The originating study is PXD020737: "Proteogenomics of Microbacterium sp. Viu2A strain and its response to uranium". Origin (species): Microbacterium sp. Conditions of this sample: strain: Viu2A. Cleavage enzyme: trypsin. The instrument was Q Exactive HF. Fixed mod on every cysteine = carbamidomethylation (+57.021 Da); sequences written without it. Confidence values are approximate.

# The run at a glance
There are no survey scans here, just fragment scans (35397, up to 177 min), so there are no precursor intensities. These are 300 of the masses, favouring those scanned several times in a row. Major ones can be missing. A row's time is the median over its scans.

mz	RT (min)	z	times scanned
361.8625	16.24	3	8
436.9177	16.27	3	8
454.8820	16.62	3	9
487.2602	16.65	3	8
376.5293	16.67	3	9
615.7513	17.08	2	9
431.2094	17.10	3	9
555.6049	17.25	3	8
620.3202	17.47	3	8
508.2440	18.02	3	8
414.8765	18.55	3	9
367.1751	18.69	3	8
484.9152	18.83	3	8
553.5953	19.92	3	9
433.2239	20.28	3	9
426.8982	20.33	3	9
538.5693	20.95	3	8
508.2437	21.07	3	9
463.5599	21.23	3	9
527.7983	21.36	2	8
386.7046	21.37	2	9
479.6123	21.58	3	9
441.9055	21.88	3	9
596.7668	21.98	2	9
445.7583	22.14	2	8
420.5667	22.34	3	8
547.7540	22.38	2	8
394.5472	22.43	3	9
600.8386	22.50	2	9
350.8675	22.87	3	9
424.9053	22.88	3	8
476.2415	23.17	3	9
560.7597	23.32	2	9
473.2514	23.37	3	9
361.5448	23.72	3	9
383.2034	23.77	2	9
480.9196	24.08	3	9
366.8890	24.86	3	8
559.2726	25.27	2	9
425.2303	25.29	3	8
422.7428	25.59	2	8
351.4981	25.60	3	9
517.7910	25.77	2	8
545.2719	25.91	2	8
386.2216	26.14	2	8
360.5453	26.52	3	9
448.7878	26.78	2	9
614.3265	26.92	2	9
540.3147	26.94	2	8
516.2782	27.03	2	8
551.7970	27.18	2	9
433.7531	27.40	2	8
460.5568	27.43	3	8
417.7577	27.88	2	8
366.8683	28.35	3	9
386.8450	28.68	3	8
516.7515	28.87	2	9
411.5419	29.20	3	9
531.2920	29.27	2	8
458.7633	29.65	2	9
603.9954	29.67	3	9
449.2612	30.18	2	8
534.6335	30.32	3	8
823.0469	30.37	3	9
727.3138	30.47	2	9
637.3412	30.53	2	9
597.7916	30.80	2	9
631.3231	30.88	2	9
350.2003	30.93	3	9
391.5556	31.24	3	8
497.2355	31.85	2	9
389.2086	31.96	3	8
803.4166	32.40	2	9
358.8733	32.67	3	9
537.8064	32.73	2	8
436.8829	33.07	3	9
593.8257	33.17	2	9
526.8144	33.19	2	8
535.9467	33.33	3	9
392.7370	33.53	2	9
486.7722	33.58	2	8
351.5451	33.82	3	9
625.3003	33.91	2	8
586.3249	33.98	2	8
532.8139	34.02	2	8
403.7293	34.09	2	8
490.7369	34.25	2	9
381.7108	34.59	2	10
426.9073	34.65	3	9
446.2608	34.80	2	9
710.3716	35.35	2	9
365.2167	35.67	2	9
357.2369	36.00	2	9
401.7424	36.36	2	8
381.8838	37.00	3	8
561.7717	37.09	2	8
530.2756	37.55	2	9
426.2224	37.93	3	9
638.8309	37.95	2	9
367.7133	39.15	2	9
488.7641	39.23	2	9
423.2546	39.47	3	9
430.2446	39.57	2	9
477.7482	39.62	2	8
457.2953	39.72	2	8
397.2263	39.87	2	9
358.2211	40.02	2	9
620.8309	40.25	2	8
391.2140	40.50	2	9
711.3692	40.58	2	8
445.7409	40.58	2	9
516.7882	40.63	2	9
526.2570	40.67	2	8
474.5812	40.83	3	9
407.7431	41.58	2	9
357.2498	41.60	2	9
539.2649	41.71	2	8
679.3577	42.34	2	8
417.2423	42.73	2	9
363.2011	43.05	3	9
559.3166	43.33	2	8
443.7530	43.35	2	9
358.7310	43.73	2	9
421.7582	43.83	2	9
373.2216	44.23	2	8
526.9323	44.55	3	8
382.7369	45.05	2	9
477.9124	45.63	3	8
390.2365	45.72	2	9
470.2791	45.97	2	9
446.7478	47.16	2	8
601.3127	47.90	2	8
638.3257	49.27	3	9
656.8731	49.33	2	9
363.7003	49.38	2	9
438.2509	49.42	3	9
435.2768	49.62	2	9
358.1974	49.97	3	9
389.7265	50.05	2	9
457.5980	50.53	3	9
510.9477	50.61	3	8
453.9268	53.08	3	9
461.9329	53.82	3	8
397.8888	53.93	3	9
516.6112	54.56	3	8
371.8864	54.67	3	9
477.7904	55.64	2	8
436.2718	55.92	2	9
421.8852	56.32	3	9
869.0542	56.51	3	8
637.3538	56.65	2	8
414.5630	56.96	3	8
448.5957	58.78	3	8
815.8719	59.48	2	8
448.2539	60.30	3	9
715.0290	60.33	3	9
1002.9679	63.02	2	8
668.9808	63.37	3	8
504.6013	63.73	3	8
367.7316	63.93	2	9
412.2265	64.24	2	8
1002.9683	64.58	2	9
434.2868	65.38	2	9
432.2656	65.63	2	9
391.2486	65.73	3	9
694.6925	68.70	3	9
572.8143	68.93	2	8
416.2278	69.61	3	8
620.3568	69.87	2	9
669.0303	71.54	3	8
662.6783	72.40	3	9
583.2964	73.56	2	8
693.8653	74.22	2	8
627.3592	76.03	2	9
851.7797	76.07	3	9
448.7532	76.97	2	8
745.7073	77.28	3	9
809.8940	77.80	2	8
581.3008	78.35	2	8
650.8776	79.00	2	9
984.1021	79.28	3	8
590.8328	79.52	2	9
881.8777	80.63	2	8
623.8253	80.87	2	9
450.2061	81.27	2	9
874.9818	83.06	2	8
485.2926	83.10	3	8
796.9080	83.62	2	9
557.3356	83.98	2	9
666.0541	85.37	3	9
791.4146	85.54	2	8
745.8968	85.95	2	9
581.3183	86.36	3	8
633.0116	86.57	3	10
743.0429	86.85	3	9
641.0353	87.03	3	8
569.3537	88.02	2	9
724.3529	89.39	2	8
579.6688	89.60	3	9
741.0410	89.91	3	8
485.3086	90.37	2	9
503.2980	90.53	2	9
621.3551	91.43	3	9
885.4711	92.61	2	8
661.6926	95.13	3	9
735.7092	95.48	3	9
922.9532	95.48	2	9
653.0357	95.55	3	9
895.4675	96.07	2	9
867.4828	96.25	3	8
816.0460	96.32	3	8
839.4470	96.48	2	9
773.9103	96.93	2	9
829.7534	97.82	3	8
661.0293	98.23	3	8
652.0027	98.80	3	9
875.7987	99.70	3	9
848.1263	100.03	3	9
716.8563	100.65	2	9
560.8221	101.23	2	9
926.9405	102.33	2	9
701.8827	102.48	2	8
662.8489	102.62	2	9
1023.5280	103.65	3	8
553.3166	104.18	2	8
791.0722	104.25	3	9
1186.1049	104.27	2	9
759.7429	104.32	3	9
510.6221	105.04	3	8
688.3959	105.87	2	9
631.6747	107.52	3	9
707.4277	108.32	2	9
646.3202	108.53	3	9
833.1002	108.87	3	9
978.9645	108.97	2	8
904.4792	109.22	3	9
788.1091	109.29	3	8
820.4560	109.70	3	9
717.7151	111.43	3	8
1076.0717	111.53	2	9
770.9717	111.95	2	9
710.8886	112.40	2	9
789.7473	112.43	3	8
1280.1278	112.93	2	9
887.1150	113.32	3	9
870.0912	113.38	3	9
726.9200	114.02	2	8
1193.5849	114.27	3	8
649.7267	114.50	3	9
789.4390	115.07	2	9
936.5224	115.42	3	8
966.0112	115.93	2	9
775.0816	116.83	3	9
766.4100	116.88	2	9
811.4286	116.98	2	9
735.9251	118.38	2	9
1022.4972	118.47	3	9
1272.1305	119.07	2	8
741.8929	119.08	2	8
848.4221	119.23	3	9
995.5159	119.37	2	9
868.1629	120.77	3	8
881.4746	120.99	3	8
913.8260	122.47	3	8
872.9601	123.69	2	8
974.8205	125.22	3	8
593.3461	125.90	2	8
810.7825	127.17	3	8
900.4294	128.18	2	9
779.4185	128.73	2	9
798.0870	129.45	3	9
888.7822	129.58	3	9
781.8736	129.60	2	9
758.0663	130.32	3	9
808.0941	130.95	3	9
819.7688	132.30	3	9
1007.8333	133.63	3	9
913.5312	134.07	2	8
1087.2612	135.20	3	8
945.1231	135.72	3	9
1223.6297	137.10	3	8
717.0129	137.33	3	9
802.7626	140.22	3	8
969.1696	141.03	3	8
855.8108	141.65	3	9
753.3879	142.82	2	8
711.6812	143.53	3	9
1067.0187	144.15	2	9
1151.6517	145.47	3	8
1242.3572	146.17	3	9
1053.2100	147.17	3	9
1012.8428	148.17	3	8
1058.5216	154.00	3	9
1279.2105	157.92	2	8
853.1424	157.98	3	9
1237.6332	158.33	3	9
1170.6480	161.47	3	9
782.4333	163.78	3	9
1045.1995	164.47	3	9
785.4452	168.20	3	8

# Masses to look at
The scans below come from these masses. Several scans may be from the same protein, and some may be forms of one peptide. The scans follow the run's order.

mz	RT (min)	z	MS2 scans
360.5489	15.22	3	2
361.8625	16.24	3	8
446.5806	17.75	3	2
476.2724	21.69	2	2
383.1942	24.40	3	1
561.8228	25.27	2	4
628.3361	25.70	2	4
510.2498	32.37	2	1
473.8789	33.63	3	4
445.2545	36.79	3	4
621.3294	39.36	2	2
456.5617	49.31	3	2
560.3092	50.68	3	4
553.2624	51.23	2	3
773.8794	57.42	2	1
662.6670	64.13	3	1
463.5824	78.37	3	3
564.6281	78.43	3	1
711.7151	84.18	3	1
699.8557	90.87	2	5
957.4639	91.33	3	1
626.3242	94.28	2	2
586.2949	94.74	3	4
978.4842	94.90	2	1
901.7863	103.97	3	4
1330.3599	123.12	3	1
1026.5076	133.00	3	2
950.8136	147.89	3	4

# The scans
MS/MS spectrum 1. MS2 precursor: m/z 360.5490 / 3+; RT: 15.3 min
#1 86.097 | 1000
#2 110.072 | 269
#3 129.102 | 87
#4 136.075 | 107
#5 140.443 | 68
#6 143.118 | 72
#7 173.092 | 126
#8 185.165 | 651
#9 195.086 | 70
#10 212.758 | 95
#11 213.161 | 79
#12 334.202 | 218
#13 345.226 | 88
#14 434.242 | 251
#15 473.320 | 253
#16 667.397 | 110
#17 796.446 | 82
Sequence: LVAEGHLGRK - highly likely, 90%
From: 3-hydroxyacyl-CoA dehydrogenase family protein (PWF71_05105, A0AAJ6AQP4, Microbacterium maritypicum)
Matched peaks:
immonium L/I 86.097
a(2) 185.165
immonium H 110.072
y(4) 473.320
y(8)++ 434.242
y(6)++ 334.202
y(6) 667.397
y(1)-H2O 129.102
y(7) 796.446
b(2) 213.161
GH internal 195.086

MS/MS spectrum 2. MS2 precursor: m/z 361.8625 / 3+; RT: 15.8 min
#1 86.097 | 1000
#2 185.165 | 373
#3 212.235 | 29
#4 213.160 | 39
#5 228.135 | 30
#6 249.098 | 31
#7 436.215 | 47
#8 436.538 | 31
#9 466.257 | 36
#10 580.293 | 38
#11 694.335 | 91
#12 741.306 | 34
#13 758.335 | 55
Sequence: IVINNHMSR - about even, 60%
From: a variant or close relative of Multifunctional oxoglutarate decarboxylase/oxoglutarate dehydrogenase thiamine pyrophosphate-binding subunit/dihydrolipoyllysine-residue succinyltransferase subunit (F6W70_06085, A0AAD3ZZE2, Microbacterium maritypicum), if the peptide is right
Matched peaks:
immonium L/I 86.097
a(2) 185.165
y(6) 758.335
y(7)++ 436.215
b(2) 213.160
y(6)-NH3 741.306
IN internal 228.135

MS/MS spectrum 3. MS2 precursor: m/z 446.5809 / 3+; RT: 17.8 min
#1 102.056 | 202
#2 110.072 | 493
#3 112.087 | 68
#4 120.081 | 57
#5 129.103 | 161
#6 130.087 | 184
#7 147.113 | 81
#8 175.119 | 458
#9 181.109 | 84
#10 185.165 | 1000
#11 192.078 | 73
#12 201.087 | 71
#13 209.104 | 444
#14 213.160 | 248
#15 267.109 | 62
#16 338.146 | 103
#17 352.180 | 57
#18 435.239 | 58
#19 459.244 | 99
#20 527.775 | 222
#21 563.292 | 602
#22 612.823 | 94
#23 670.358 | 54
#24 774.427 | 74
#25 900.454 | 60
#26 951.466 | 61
Sequence: LVAHETENLRR - almost certain, 99%
From: GntR family transcriptional regulator (NMQ05_15390, A0ACD4B4X4, Microbacterium maritypicum)
Matched peaks:
a(2) 185.165
y(9)++ 563.292
immonium H 110.072
y(1) 175.119
AH internal 209.104
b(2) 213.160
y(8)++ 527.775
immonium E 102.056
AHE internal 338.146
y(7)++ 459.244
y(10)++ 612.823
AH-CO internal 181.109
immonium R-NH3 112.087
HE internal 267.109
y(7)-NH3 900.454
y(5)-NH3 670.358

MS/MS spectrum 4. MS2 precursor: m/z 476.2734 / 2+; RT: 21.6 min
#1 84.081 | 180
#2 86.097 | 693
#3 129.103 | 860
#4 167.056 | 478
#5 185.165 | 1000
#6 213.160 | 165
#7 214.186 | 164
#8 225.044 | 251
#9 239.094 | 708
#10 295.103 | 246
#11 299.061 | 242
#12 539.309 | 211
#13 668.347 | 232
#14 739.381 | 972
Relative to scan 1, this peptide measures about 128.09 Da lighter. Recurring here: that scan's b(2). Shifted by that mass: scan 1's y(6) to 539.309 (y(5) here), y(7) to 668.347 (y(6) here).
Sequence: LVAEGHLGR - highly likely, 85%
From: 3-hydroxyacyl-CoA dehydrogenase family protein (PWF71_05105, A0AAJ6AQP4, Microbacterium maritypicum)
Matched peaks:
a(2) 185.165
y(7) 739.381
immonium L/I 86.097
y(6) 668.347
y(5) 539.309
b(2) 213.160

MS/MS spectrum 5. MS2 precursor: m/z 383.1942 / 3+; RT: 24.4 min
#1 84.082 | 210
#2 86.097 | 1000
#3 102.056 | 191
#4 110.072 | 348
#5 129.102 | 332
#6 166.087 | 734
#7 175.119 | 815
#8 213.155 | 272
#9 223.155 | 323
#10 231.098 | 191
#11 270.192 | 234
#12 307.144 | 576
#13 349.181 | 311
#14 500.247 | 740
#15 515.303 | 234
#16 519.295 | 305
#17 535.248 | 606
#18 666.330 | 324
Sequence: RLDDLGESSR - almost certain, 99%
From: AAA family ATPase (F6W70_10435, A0AAD3X890, Microbacterium maritypicum)
Matched peaks:
immonium L/I 86.097
y(1) 175.119
b(4) 500.247
y(5) 535.248
y(3) 349.181
b(2) 270.192
immonium E 102.056

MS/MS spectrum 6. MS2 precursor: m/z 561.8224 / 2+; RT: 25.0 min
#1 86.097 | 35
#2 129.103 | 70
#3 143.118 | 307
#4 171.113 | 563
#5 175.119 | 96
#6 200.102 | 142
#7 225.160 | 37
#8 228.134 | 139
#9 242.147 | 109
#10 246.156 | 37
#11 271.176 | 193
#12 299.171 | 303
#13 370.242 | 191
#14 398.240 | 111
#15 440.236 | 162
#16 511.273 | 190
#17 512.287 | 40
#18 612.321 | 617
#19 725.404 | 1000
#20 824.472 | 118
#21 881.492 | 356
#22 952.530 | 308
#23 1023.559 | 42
Sequence: VAAGVLTAGHAR - almost certain, 99%
From: Chromosome partitioning protein ParB (parB, A0A4Y4B4S4, Microbacterium maritypicum)
Matched peaks:
y(7) 725.404
y(6) 612.321
b(2) 171.113
y(9) 881.492
y(10) 952.530
a(2) 143.118
b(4) 299.171
a(4) 271.176
a(5) 370.242
y(5) 511.273
y(4) 440.236
AAG internal 200.102
AGV internal 228.134
y(8) 824.472
b(5) 398.240
b(3) 242.147
y(1) 175.119
y(11) 1023.559
y(11)++ 512.287
y(2) 246.156
immonium L/I 86.097

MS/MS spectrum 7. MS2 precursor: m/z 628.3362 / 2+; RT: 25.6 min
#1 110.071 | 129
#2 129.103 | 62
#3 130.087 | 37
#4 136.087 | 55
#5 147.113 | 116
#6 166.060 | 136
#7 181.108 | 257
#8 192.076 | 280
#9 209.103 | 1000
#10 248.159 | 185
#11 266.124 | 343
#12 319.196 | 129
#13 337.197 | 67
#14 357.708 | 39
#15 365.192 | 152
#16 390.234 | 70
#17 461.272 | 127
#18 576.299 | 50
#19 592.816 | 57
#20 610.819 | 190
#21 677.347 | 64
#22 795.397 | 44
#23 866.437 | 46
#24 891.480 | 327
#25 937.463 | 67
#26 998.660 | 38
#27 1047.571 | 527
Sequence: AHGVTLTDAAATK - almost certain, 99%
From: Iron-sulfur cluster insertion protein ErpA (erpA, A0ACD4BA84, Microbacterium maritypicum)
Matched peaks:
b(2) 209.103
y(11) 1047.571
b(3) 266.124
y(9) 891.480
a(2) 181.108
y(2) 248.159
b(4) 365.192
immonium H 110.071
y(3) 319.196
y(5) 461.272
y(1) 147.113
y(4) 390.234
a(4) 337.197
b(10) 937.463
y(7) 677.347
y(1)-H2O 129.103
y(12)++ 592.816
y(6) 576.299
b(9) 866.437
b(8) 795.397
y(1)-NH3 130.087

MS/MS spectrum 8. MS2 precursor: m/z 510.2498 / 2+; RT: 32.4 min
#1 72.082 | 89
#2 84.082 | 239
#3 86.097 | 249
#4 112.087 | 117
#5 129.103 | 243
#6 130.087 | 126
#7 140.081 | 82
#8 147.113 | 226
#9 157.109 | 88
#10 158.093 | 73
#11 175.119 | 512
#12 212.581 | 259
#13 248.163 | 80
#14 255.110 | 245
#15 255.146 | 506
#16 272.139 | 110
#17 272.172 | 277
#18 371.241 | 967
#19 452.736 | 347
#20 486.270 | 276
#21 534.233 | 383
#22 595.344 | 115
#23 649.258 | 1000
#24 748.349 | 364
Sequence: DRFDDVPR - almost certain, 99%
From: LytR C-terminal domain-containing protein (PWF71_12695, A0AAJ5SLU4, Microbacterium maritypicum)
Matched peaks:
b(5) 649.258
y(3) 371.241
y(1) 175.119
y(2)-NH3 255.146
b(4) 534.233
y(7)++ 452.736
y(2) 272.172
y(4) 486.270
b(2)-NH3 255.110
immonium R-NH3 112.087
b(2) 272.139
immonium V 72.082
y(1)-H2O 157.109
y(1)-NH3 158.093

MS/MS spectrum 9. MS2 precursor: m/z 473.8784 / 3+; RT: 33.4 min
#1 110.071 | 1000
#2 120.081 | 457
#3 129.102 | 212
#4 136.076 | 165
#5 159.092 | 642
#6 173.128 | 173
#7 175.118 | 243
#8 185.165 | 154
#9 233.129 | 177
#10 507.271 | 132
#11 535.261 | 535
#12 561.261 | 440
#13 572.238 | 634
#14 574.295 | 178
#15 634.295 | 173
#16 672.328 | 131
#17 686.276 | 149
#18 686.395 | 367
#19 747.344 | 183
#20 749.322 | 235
Sequence: no reliable match

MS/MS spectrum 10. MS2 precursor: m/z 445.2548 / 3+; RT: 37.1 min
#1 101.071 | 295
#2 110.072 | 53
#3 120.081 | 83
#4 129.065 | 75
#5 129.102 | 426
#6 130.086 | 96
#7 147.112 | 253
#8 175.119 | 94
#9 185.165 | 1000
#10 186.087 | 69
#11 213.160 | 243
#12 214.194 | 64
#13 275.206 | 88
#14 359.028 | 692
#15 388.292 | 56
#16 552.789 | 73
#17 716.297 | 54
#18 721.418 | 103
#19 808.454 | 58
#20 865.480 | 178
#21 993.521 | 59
Sequence: VIQGAGSGEFLKK - almost certain, 99%
From: Multifunctional oxoglutarate decarboxylase/oxoglutarate dehydrogenase thiamine pyrophosphate-binding subunit/dihydrolipoyllysine-residue succinyltransferase subunit (F6W70_06085, A0AAD3ZZE2, Microbacterium maritypicum)
Matched peaks:
a(2) 185.165
y(1)-H2O 129.102
immonium Q 101.071
y(1) 147.112
b(2) 213.160
y(8) 865.480
y(6) 721.418
y(1)-NH3 130.086
y(2) 275.206
immonium F 120.081
GA internal 129.065
y(11)-NH3++ 552.789
QG internal 186.087
y(10) 993.521
y(7) 808.454
y(3) 388.292

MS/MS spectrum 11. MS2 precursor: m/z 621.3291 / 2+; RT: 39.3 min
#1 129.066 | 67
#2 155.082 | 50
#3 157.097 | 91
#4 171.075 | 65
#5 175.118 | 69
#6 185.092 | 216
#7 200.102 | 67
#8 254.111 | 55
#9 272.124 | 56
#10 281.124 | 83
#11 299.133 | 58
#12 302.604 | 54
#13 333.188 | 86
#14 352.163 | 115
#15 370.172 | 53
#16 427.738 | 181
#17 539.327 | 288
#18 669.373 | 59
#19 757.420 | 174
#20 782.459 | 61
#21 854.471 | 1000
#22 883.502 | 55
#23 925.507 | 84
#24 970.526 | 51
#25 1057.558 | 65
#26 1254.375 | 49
Sequence: GASTAPPLVDSAR - almost certain, 99%
From: 3-hydroxyacyl-CoA dehydrogenase family protein (PWF71_05105, A0AAJ6AQP4, Microbacterium maritypicum)
Matched peaks:
y(8) 854.471
y(8)++ 427.738
y(7) 757.420
y(3) 333.188
y(9) 925.507
y(1) 175.118
b(2) 129.066
b(4)-H2O 299.133
b(5)-H2O 370.172

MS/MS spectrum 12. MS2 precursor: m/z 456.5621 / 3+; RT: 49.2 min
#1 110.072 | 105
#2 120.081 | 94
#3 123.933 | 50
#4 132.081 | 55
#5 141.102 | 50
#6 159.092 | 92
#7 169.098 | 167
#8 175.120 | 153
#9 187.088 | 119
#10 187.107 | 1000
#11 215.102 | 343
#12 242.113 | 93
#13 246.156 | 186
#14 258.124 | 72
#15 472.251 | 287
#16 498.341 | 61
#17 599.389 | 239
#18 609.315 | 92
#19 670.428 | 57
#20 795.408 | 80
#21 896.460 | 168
Sequence: DVAWTSVHPEAR - almost certain, 99%
From: tRNA (guanine-N(7)-)-methyltransferase (trmB, A0AAD3X485, Microbacterium maritypicum)
Matched peaks:
a(2) 187.107
b(2) 215.102
y(4) 472.251
y(2) 246.156
y(8) 896.460
y(1) 175.120
immonium H 110.072
immonium W 159.092
y(5) 609.315
y(7) 795.408
AW internal 258.124

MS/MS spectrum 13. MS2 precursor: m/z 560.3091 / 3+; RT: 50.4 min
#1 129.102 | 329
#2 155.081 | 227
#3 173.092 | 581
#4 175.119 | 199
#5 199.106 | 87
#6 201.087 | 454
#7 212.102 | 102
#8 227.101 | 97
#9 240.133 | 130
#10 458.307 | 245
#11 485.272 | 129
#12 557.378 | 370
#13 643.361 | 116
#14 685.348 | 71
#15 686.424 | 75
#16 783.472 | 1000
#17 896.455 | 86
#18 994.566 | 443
Sequence: AELEKNPNPEVALVR - almost certain, 99%
From: Multifunctional oxoglutarate decarboxylase/oxoglutarate dehydrogenase thiamine pyrophosphate-binding subunit/dihydrolipoyllysine-residue succinyltransferase subunit (F6W70_06085, A0AAD3ZZE2, Microbacterium maritypicum)
Matched peaks:
y(7) 783.472
a(2) 173.092
b(2) 201.087
y(9) 994.566
y(5) 557.378
y(4) 458.307
y(1) 175.119
LEKN internal 485.272
NP internal 212.102
PE internal 227.101
PE-CO internal 199.106
b(8) 896.455
y(6) 686.424
b(6) 685.348

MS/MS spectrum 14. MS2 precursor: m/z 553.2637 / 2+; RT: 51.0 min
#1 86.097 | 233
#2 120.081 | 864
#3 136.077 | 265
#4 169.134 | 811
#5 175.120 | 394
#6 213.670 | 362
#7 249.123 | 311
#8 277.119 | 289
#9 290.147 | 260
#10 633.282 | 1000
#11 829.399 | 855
Sequence: FEPVLDDDR - about even, 50%; FEPVIDDDR - about even, 50%
From: Multifunctional oxoglutarate decarboxylase/oxoglutarate dehydrogenase thiamine pyrophosphate-binding subunit/dihydrolipoyllysine-residue succinyltransferase subunit (F6W70_06085, A0AAD3ZZE2, Microbacterium maritypicum)
Matched peaks for the leading candidate:
y(5) 633.282
immonium F 120.081
y(7) 829.399
y(1) 175.120
a(2) 249.123
b(2) 277.119
y(2) 290.147
immonium L/I 86.097

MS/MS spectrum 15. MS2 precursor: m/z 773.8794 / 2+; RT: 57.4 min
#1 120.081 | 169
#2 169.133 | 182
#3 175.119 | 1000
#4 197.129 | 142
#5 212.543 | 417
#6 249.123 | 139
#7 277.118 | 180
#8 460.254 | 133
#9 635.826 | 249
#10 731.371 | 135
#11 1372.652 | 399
Sequence: FEPVLDDDRGIDR - about even, 45%; FEPVIDDDRGLDR - about even, 45%
From: Multifunctional oxoglutarate decarboxylase/oxoglutarate dehydrogenase thiamine pyrophosphate-binding subunit/dihydrolipoyllysine-residue succinyltransferase subunit (F6W70_06085, A0AAD3ZZE2, Microbacterium maritypicum)
Matched peaks for the leading candidate:
y(1) 175.119
b(12) 1372.652
y(11)++ 635.826
PV-CO internal 169.133
b(2) 277.118
immonium F 120.081
PV internal 197.129
a(2) 249.123
y(6) 731.371
y(4) 460.254

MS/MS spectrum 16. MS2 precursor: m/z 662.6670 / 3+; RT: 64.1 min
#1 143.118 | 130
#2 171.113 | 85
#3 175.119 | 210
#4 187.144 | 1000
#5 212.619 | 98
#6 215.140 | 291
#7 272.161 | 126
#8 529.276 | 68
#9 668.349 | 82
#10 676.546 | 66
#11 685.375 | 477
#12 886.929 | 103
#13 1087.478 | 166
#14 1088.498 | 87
Sequence: TLGIEYMHIQDPEQRR - highly likely, 90%
From: Multifunctional oxoglutarate decarboxylase/oxoglutarate dehydrogenase thiamine pyrophosphate-binding subunit/dihydrolipoyllysine-residue succinyltransferase subunit (F6W70_06085, A0AAD3ZZE2, Microbacterium maritypicum)
Matched peaks:
a(2) 187.144
y(5) 685.375
b(2) 215.140
y(1) 175.119
LG-CO internal 143.118
b(3) 272.161
LG internal 171.113
y(5)-NH3 668.349

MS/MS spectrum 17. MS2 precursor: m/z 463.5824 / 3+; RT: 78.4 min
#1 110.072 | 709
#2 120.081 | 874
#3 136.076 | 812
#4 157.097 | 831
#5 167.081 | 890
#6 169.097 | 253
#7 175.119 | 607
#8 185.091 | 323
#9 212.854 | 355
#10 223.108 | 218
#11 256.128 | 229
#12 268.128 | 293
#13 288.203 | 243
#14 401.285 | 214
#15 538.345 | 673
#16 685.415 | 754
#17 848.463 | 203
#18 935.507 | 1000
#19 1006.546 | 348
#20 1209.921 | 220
Sequence: PSTPASYFHLLR - almost certain, 99%
From: Multifunctional oxoglutarate decarboxylase/oxoglutarate dehydrogenase thiamine pyrophosphate-binding subunit/dihydrolipoyllysine-residue succinyltransferase subunit (F6W70_06085, A0AAD3ZZE2, Microbacterium maritypicum)
Matched peaks:
y(7) 935.507
b(2)-H2O 167.081
immonium F 120.081
a(2) 157.097
immonium Y 136.076
y(5) 685.415
immonium H 110.072
y(4) 538.345
y(1) 175.119
y(8) 1006.546
b(2) 185.091
b(3)-H2O 268.128
PA internal 169.097
y(2) 288.203
PAS internal 256.128
y(3) 401.285

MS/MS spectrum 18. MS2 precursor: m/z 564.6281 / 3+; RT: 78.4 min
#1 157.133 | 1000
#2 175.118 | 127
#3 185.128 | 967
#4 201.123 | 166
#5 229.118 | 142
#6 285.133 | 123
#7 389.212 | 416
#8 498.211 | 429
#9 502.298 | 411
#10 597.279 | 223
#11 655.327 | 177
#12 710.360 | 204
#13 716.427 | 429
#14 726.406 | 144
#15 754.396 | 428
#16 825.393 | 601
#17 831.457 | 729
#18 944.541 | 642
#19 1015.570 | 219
Sequence: FHRDVVIDLVCYR - almost certain, 99%
From: Multifunctional oxoglutarate decarboxylase/oxoglutarate dehydrogenase thiamine pyrophosphate-binding subunit/dihydrolipoyllysine-residue succinyltransferase subunit (F6W70_06085, A0AAD3ZZE2, Microbacterium maritypicum)
Matched peaks:
y(6) 825.393
y(3) 498.211
b(6) 754.396
y(4) 597.279
y(5) 710.360
b(5) 655.327
a(6) 726.406
y(1) 175.118
b(2) 285.133

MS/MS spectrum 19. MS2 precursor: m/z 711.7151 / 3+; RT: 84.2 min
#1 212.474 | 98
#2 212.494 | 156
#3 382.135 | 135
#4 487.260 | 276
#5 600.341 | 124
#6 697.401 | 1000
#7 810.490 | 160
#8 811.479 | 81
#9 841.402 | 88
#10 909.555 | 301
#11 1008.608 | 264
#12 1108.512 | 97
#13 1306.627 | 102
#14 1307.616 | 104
Sequence: QSGSGLTLDHEVVLPLGTGPR - highly likely, 90%
From: Beta-propeller fold lactonase family protein (PWF71_00485, A0AAJ6AQZ8, Microbacterium maritypicum)
Matched peaks:
y(7) 697.401
y(9) 909.555
y(5) 487.260
y(10) 1008.608
y(8) 810.490
DHE internal 382.135
y(6) 600.341
b(13)-NH3 1306.627
b(11)-NH3 1108.512
b(9)-H2O 841.402

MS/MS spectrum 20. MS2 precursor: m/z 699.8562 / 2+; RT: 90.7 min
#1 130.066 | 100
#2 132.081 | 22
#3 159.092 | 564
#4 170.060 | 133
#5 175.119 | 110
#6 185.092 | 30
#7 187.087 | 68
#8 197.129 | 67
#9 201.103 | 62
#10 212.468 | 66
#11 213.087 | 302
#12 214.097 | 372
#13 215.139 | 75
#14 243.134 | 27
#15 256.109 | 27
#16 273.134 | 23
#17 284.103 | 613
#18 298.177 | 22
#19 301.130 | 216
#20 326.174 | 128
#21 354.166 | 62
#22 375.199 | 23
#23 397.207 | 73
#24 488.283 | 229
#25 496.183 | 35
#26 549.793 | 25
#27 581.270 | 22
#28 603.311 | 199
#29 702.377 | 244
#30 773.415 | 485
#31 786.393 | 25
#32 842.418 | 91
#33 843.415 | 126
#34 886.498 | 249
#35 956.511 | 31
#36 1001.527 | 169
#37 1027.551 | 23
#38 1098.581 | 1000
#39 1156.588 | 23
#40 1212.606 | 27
Sequence: WNPDIAVDLAER - almost certain, 99%
From: Multifunctional oxoglutarate decarboxylase/oxoglutarate dehydrogenase thiamine pyrophosphate-binding subunit/dihydrolipoyllysine-residue succinyltransferase subunit (F6W70_06085, A0AAD3ZZE2, Microbacterium maritypicum)
Matched peaks:
y(10) 1098.581
b(2)-NH3 284.103
immonium W 159.092
y(7) 773.415
PD internal 213.087
y(8) 886.498
y(6) 702.377
y(4) 488.283
b(2) 301.130
y(5) 603.311
y(9) 1001.527
PDI internal 326.174
y(1) 175.119
PDIA internal 397.207
b(4)-NH3 496.183
PD-CO internal 185.092
y(10)++ 549.793
a(2) 273.134
y(3) 375.199

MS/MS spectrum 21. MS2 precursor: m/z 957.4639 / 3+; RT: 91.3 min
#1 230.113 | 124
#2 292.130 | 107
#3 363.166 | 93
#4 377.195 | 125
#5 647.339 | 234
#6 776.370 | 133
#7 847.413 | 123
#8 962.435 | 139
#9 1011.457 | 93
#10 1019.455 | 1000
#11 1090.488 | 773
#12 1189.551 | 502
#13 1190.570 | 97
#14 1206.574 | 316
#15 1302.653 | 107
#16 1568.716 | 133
Sequence: TGAVSAAPEHDAVYQAIVAGDAEGAAAAMR - highly likely, 90%
From: GntR family transcriptional regulator (PWF71_02420, A0AAJ6AP43, Microbacterium maritypicum)
Matched peaks:
y(11) 1019.455
y(12) 1090.488
y(13) 1189.551
b(13) 1206.574
y(7) 647.339
y(10) 962.435
y(8) 776.370
b(16) 1568.716
y(3) 377.195
b(3) 230.113
y(9) 847.413
y(14) 1302.653
YQ internal 292.130
YQA internal 363.166

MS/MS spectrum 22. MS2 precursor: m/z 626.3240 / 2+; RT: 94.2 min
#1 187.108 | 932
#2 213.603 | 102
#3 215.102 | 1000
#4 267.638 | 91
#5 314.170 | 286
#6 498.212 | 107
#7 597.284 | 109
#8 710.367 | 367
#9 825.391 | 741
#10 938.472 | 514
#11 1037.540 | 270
Against scan 18, this peptide measures about 440.23 Da lighter. Shared peaks include that scan's y(3), y(4), y(5) and y(6). Moved by the same mass: that scan's b(5) to 215.102 (b(2) here), b(6) to 314.170 (b(3) here).
Sequence: DVVIDLVCYR - almost certain, 99%
From: Multifunctional oxoglutarate decarboxylase/oxoglutarate dehydrogenase thiamine pyrophosphate-binding subunit/dihydrolipoyllysine-residue succinyltransferase subunit (F6W70_06085, A0AAD3ZZE2, Microbacterium maritypicum)
Matched peaks:
b(2) 215.102
a(2) 187.108
y(6) 825.391
y(7) 938.472
y(5) 710.367
b(3) 314.170
y(8) 1037.540
y(4) 597.284
y(3) 498.212

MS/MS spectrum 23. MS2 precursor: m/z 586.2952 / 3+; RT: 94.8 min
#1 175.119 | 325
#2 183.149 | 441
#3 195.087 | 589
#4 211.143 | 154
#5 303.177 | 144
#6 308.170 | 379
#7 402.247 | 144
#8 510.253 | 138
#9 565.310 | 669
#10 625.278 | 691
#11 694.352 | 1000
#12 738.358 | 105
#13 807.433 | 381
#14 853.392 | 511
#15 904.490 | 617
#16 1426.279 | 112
Sequence: GHLMADIDPLEYVQR - almost certain, 99%
From: Multifunctional oxoglutarate decarboxylase/oxoglutarate dehydrogenase thiamine pyrophosphate-binding subunit/dihydrolipoyllysine-residue succinyltransferase subunit (F6W70_06085, A0AAD3ZZE2, Microbacterium maritypicum)
Matched peaks:
y(5) 694.352
b(6) 625.278
y(4) 565.310
y(7) 904.490
b(2) 195.087
b(8) 853.392
PL-CO internal 183.149
y(6) 807.433
b(3) 308.170
y(1) 175.119
PL internal 211.143
y(2) 303.177
y(3) 402.247
b(5) 510.253
b(7) 738.358

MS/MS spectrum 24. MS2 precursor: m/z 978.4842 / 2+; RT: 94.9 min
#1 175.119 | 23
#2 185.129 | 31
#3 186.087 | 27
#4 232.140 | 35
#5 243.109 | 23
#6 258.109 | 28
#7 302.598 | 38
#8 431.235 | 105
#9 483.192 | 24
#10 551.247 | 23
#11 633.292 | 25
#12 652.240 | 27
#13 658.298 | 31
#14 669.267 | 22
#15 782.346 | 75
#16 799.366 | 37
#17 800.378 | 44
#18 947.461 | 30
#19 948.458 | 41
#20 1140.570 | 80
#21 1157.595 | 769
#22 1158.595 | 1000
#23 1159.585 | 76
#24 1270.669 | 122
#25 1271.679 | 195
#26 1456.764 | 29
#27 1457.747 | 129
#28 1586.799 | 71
Sequence: ANGQEWLPLSNLSDAQGR - almost certain, 99%
From: Multifunctional oxoglutarate decarboxylase/oxoglutarate dehydrogenase thiamine pyrophosphate-binding subunit/dihydrolipoyllysine-residue succinyltransferase subunit (F6W70_06085, A0AAD3ZZE2, Microbacterium maritypicum)
Matched peaks:
y(11) isotope 1158.595
y(11) 1157.595
y(12) 1270.669
y(4) 431.235
y(11)-NH3 1140.570
b(7)-NH3 782.346
b(7) 799.366
y(2) 232.140
y(9) 947.461
y(13) 1456.764
QE internal 258.109
b(2) 186.087
y(6) 633.292
b(3) 243.109
y(1) 175.119
b(6)-NH3 669.267

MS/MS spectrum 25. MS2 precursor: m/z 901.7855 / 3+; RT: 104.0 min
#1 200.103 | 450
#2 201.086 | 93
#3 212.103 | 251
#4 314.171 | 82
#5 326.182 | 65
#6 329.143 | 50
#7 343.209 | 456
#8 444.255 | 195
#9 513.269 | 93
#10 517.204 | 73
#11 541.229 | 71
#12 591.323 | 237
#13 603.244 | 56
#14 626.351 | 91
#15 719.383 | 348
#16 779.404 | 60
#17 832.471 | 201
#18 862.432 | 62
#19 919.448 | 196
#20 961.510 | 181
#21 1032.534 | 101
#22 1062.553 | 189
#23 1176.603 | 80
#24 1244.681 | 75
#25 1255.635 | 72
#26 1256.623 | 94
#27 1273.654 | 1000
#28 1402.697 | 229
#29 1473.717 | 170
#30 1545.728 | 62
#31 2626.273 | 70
Sequence: no peptide assigned

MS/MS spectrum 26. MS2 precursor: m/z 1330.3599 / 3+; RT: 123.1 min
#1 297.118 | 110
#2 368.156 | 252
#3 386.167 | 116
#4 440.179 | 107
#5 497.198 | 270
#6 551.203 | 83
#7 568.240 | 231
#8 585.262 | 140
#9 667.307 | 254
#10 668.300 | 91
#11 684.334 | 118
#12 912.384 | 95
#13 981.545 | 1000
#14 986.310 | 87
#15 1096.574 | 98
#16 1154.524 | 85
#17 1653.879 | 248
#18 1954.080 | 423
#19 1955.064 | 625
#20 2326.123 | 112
Sequence: QANAEAVPEVEADAAELEVVPGIHLIQVDPNTIVANPR - about even, 60%
From: Chromosome partitioning protein ParB (parB, A0A4Y4B4S4, Microbacterium maritypicum), if the peptide is right
Matched peaks:
y(9) 981.545
y(18) 1954.080
b(5)-NH3 497.198
b(7)-NH3 667.307
b(4)-NH3 368.156
b(6)-NH3 568.240
b(6) 585.262
b(7) 684.334
ANAE internal 386.167
b(3)-NH3 297.118
y(10) 1096.574

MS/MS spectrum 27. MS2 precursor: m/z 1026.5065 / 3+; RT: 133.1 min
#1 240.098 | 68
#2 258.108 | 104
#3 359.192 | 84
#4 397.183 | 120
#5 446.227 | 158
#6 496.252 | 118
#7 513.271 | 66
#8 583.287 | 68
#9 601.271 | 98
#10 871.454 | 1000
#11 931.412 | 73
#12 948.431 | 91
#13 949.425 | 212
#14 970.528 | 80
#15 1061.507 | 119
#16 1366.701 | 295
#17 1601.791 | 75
Sequence: not identified

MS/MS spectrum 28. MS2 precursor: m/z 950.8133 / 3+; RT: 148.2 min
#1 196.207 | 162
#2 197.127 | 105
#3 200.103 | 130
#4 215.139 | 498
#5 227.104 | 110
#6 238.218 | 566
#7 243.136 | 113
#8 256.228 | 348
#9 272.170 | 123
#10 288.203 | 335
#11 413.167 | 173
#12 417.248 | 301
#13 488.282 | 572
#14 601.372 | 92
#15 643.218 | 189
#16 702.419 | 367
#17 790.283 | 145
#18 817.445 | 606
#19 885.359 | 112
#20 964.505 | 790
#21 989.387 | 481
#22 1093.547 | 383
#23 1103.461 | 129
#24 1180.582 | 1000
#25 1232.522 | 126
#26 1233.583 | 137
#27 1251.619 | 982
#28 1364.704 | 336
Sequence: none found

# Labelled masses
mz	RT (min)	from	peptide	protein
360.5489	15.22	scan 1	LVAEGHLGRK	3-hydroxyacyl-CoA dehydrogenase family protein (A0AAJ6AQP4)
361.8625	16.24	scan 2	IVINNHMSR (uncertain)	a variant or close relative of Multifunctional oxoglutarate decarboxylase/oxoglutarate dehydrogenase thiamine pyrophosphate-binding subunit/dihydrolipoyllysine-residue succinyltransferase subunit (A0AAD3ZZE2), if the peptide is right
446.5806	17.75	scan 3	LVAHETENLRR	GntR family transcriptional regulator (A0ACD4B4X4)
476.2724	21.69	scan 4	LVAEGHLGR	3-hydroxyacyl-CoA dehydrogenase family protein (A0AAJ6AQP4)
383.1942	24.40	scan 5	RLDDLGESSR	AAA family ATPase (A0AAD3X890)
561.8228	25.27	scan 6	VAAGVLTAGHAR	parB
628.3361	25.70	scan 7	AHGVTLTDAAATK	erpA
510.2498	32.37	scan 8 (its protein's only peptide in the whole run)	DRFDDVPR	LytR C-terminal domain-containing protein (A0AAJ5SLU4) (rests on one peptide)
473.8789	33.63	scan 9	not assigned	-
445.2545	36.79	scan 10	VIQGAGSGEFLKK	Multifunctional oxoglutarate decarboxylase/oxoglutarate dehydrogenase thiamine pyrophosphate-binding subunit/dihydrolipoyllysine-residue succinyltransferase subunit (A0AAD3ZZE2)
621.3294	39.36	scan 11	GASTAPPLVDSAR	3-hydroxyacyl-CoA dehydrogenase family protein (A0AAJ6AQP4)
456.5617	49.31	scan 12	DVAWTSVHPEAR	trmB
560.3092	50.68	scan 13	AELEKNPNPEVALVR	Multifunctional oxoglutarate decarboxylase/oxoglutarate dehydrogenase thiamine pyrophosphate-binding subunit/dihydrolipoyllysine-residue succinyltransferase subunit (A0AAD3ZZE2)
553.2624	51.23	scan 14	FEPVLDDDR (I or L uncertain)	Multifunctional oxoglutarate decarboxylase/oxoglutarate dehydrogenase thiamine pyrophosphate-binding subunit/dihydrolipoyllysine-residue succinyltransferase subunit (A0AAD3ZZE2)
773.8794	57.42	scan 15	FEPVLDDDRGIDR (I or L uncertain)	Multifunctional oxoglutarate decarboxylase/oxoglutarate dehydrogenase thiamine pyrophosphate-binding subunit/dihydrolipoyllysine-residue succinyltransferase subunit (A0AAD3ZZE2)
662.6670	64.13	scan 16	TLGIEYMHIQDPEQRR	Multifunctional oxoglutarate decarboxylase/oxoglutarate dehydrogenase thiamine pyrophosphate-binding subunit/dihydrolipoyllysine-residue succinyltransferase subunit (A0AAD3ZZE2)
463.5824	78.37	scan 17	PSTPASYFHLLR	Multifunctional oxoglutarate decarboxylase/oxoglutarate dehydrogenase thiamine pyrophosphate-binding subunit/dihydrolipoyllysine-residue succinyltransferase subunit (A0AAD3ZZE2)
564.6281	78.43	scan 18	FHRDVVIDLVCYR	Multifunctional oxoglutarate decarboxylase/oxoglutarate dehydrogenase thiamine pyrophosphate-binding subunit/dihydrolipoyllysine-residue succinyltransferase subunit (A0AAD3ZZE2)
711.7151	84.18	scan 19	QSGSGLTLDHEVVLPLGTGPR	Beta-propeller fold lactonase family protein (A0AAJ6AQZ8)
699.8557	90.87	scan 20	WNPDIAVDLAER	Multifunctional oxoglutarate decarboxylase/oxoglutarate dehydrogenase thiamine pyrophosphate-binding subunit/dihydrolipoyllysine-residue succinyltransferase subunit (A0AAD3ZZE2)
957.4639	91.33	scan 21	TGAVSAAPEHDAVYQAIVAGDAEGAAAAMR	GntR family transcriptional regulator (A0AAJ6AP43)
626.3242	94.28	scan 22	DVVIDLVCYR	Multifunctional oxoglutarate decarboxylase/oxoglutarate dehydrogenase thiamine pyrophosphate-binding subunit/dihydrolipoyllysine-residue succinyltransferase subunit (A0AAD3ZZE2)
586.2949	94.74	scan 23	GHLMADIDPLEYVQR	Multifunctional oxoglutarate decarboxylase/oxoglutarate dehydrogenase thiamine pyrophosphate-binding subunit/dihydrolipoyllysine-residue succinyltransferase subunit (A0AAD3ZZE2)
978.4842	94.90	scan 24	ANGQEWLPLSNLSDAQGR	Multifunctional oxoglutarate decarboxylase/oxoglutarate dehydrogenase thiamine pyrophosphate-binding subunit/dihydrolipoyllysine-residue succinyltransferase subunit (A0AAD3ZZE2)
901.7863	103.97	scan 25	not assigned	-
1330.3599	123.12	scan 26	QANAEAVPEVEADAAELEVVPGIHLIQVDPNTIVANPR (uncertain)	parB, if the peptide is right
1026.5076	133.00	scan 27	not assigned	-
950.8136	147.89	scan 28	not assigned	-

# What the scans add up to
- Scans 1, 4 and 11: 3 peptides of 3-hydroxyacyl-CoA dehydrogenase family protein (PWF71_05105, A0AAJ6AQP4, Microbacterium maritypicum). These scans cover residues 161-173 and 269-278 of its 289 residues.
- Scans 10, 13, 14, 15, 16, 17, 18, 20, 22, 23 and 24: 11 peptides of Multifunctional oxoglutarate decarboxylase/oxoglutarate dehydrogenase thiamine pyrophosphate-binding subunit/dihydrolipoyllysine-residue succinyltransferase subunit (F6W70_06085, A0AAD3ZZE2, Microbacterium maritypicum). These scans cover residues 333-345, 373-384, 402-416, 464-479, 742-754, 931-948, 1048-1059, 1096-1108 and 1127-1141 of its 1228 residues. Scan 2 may belong here too.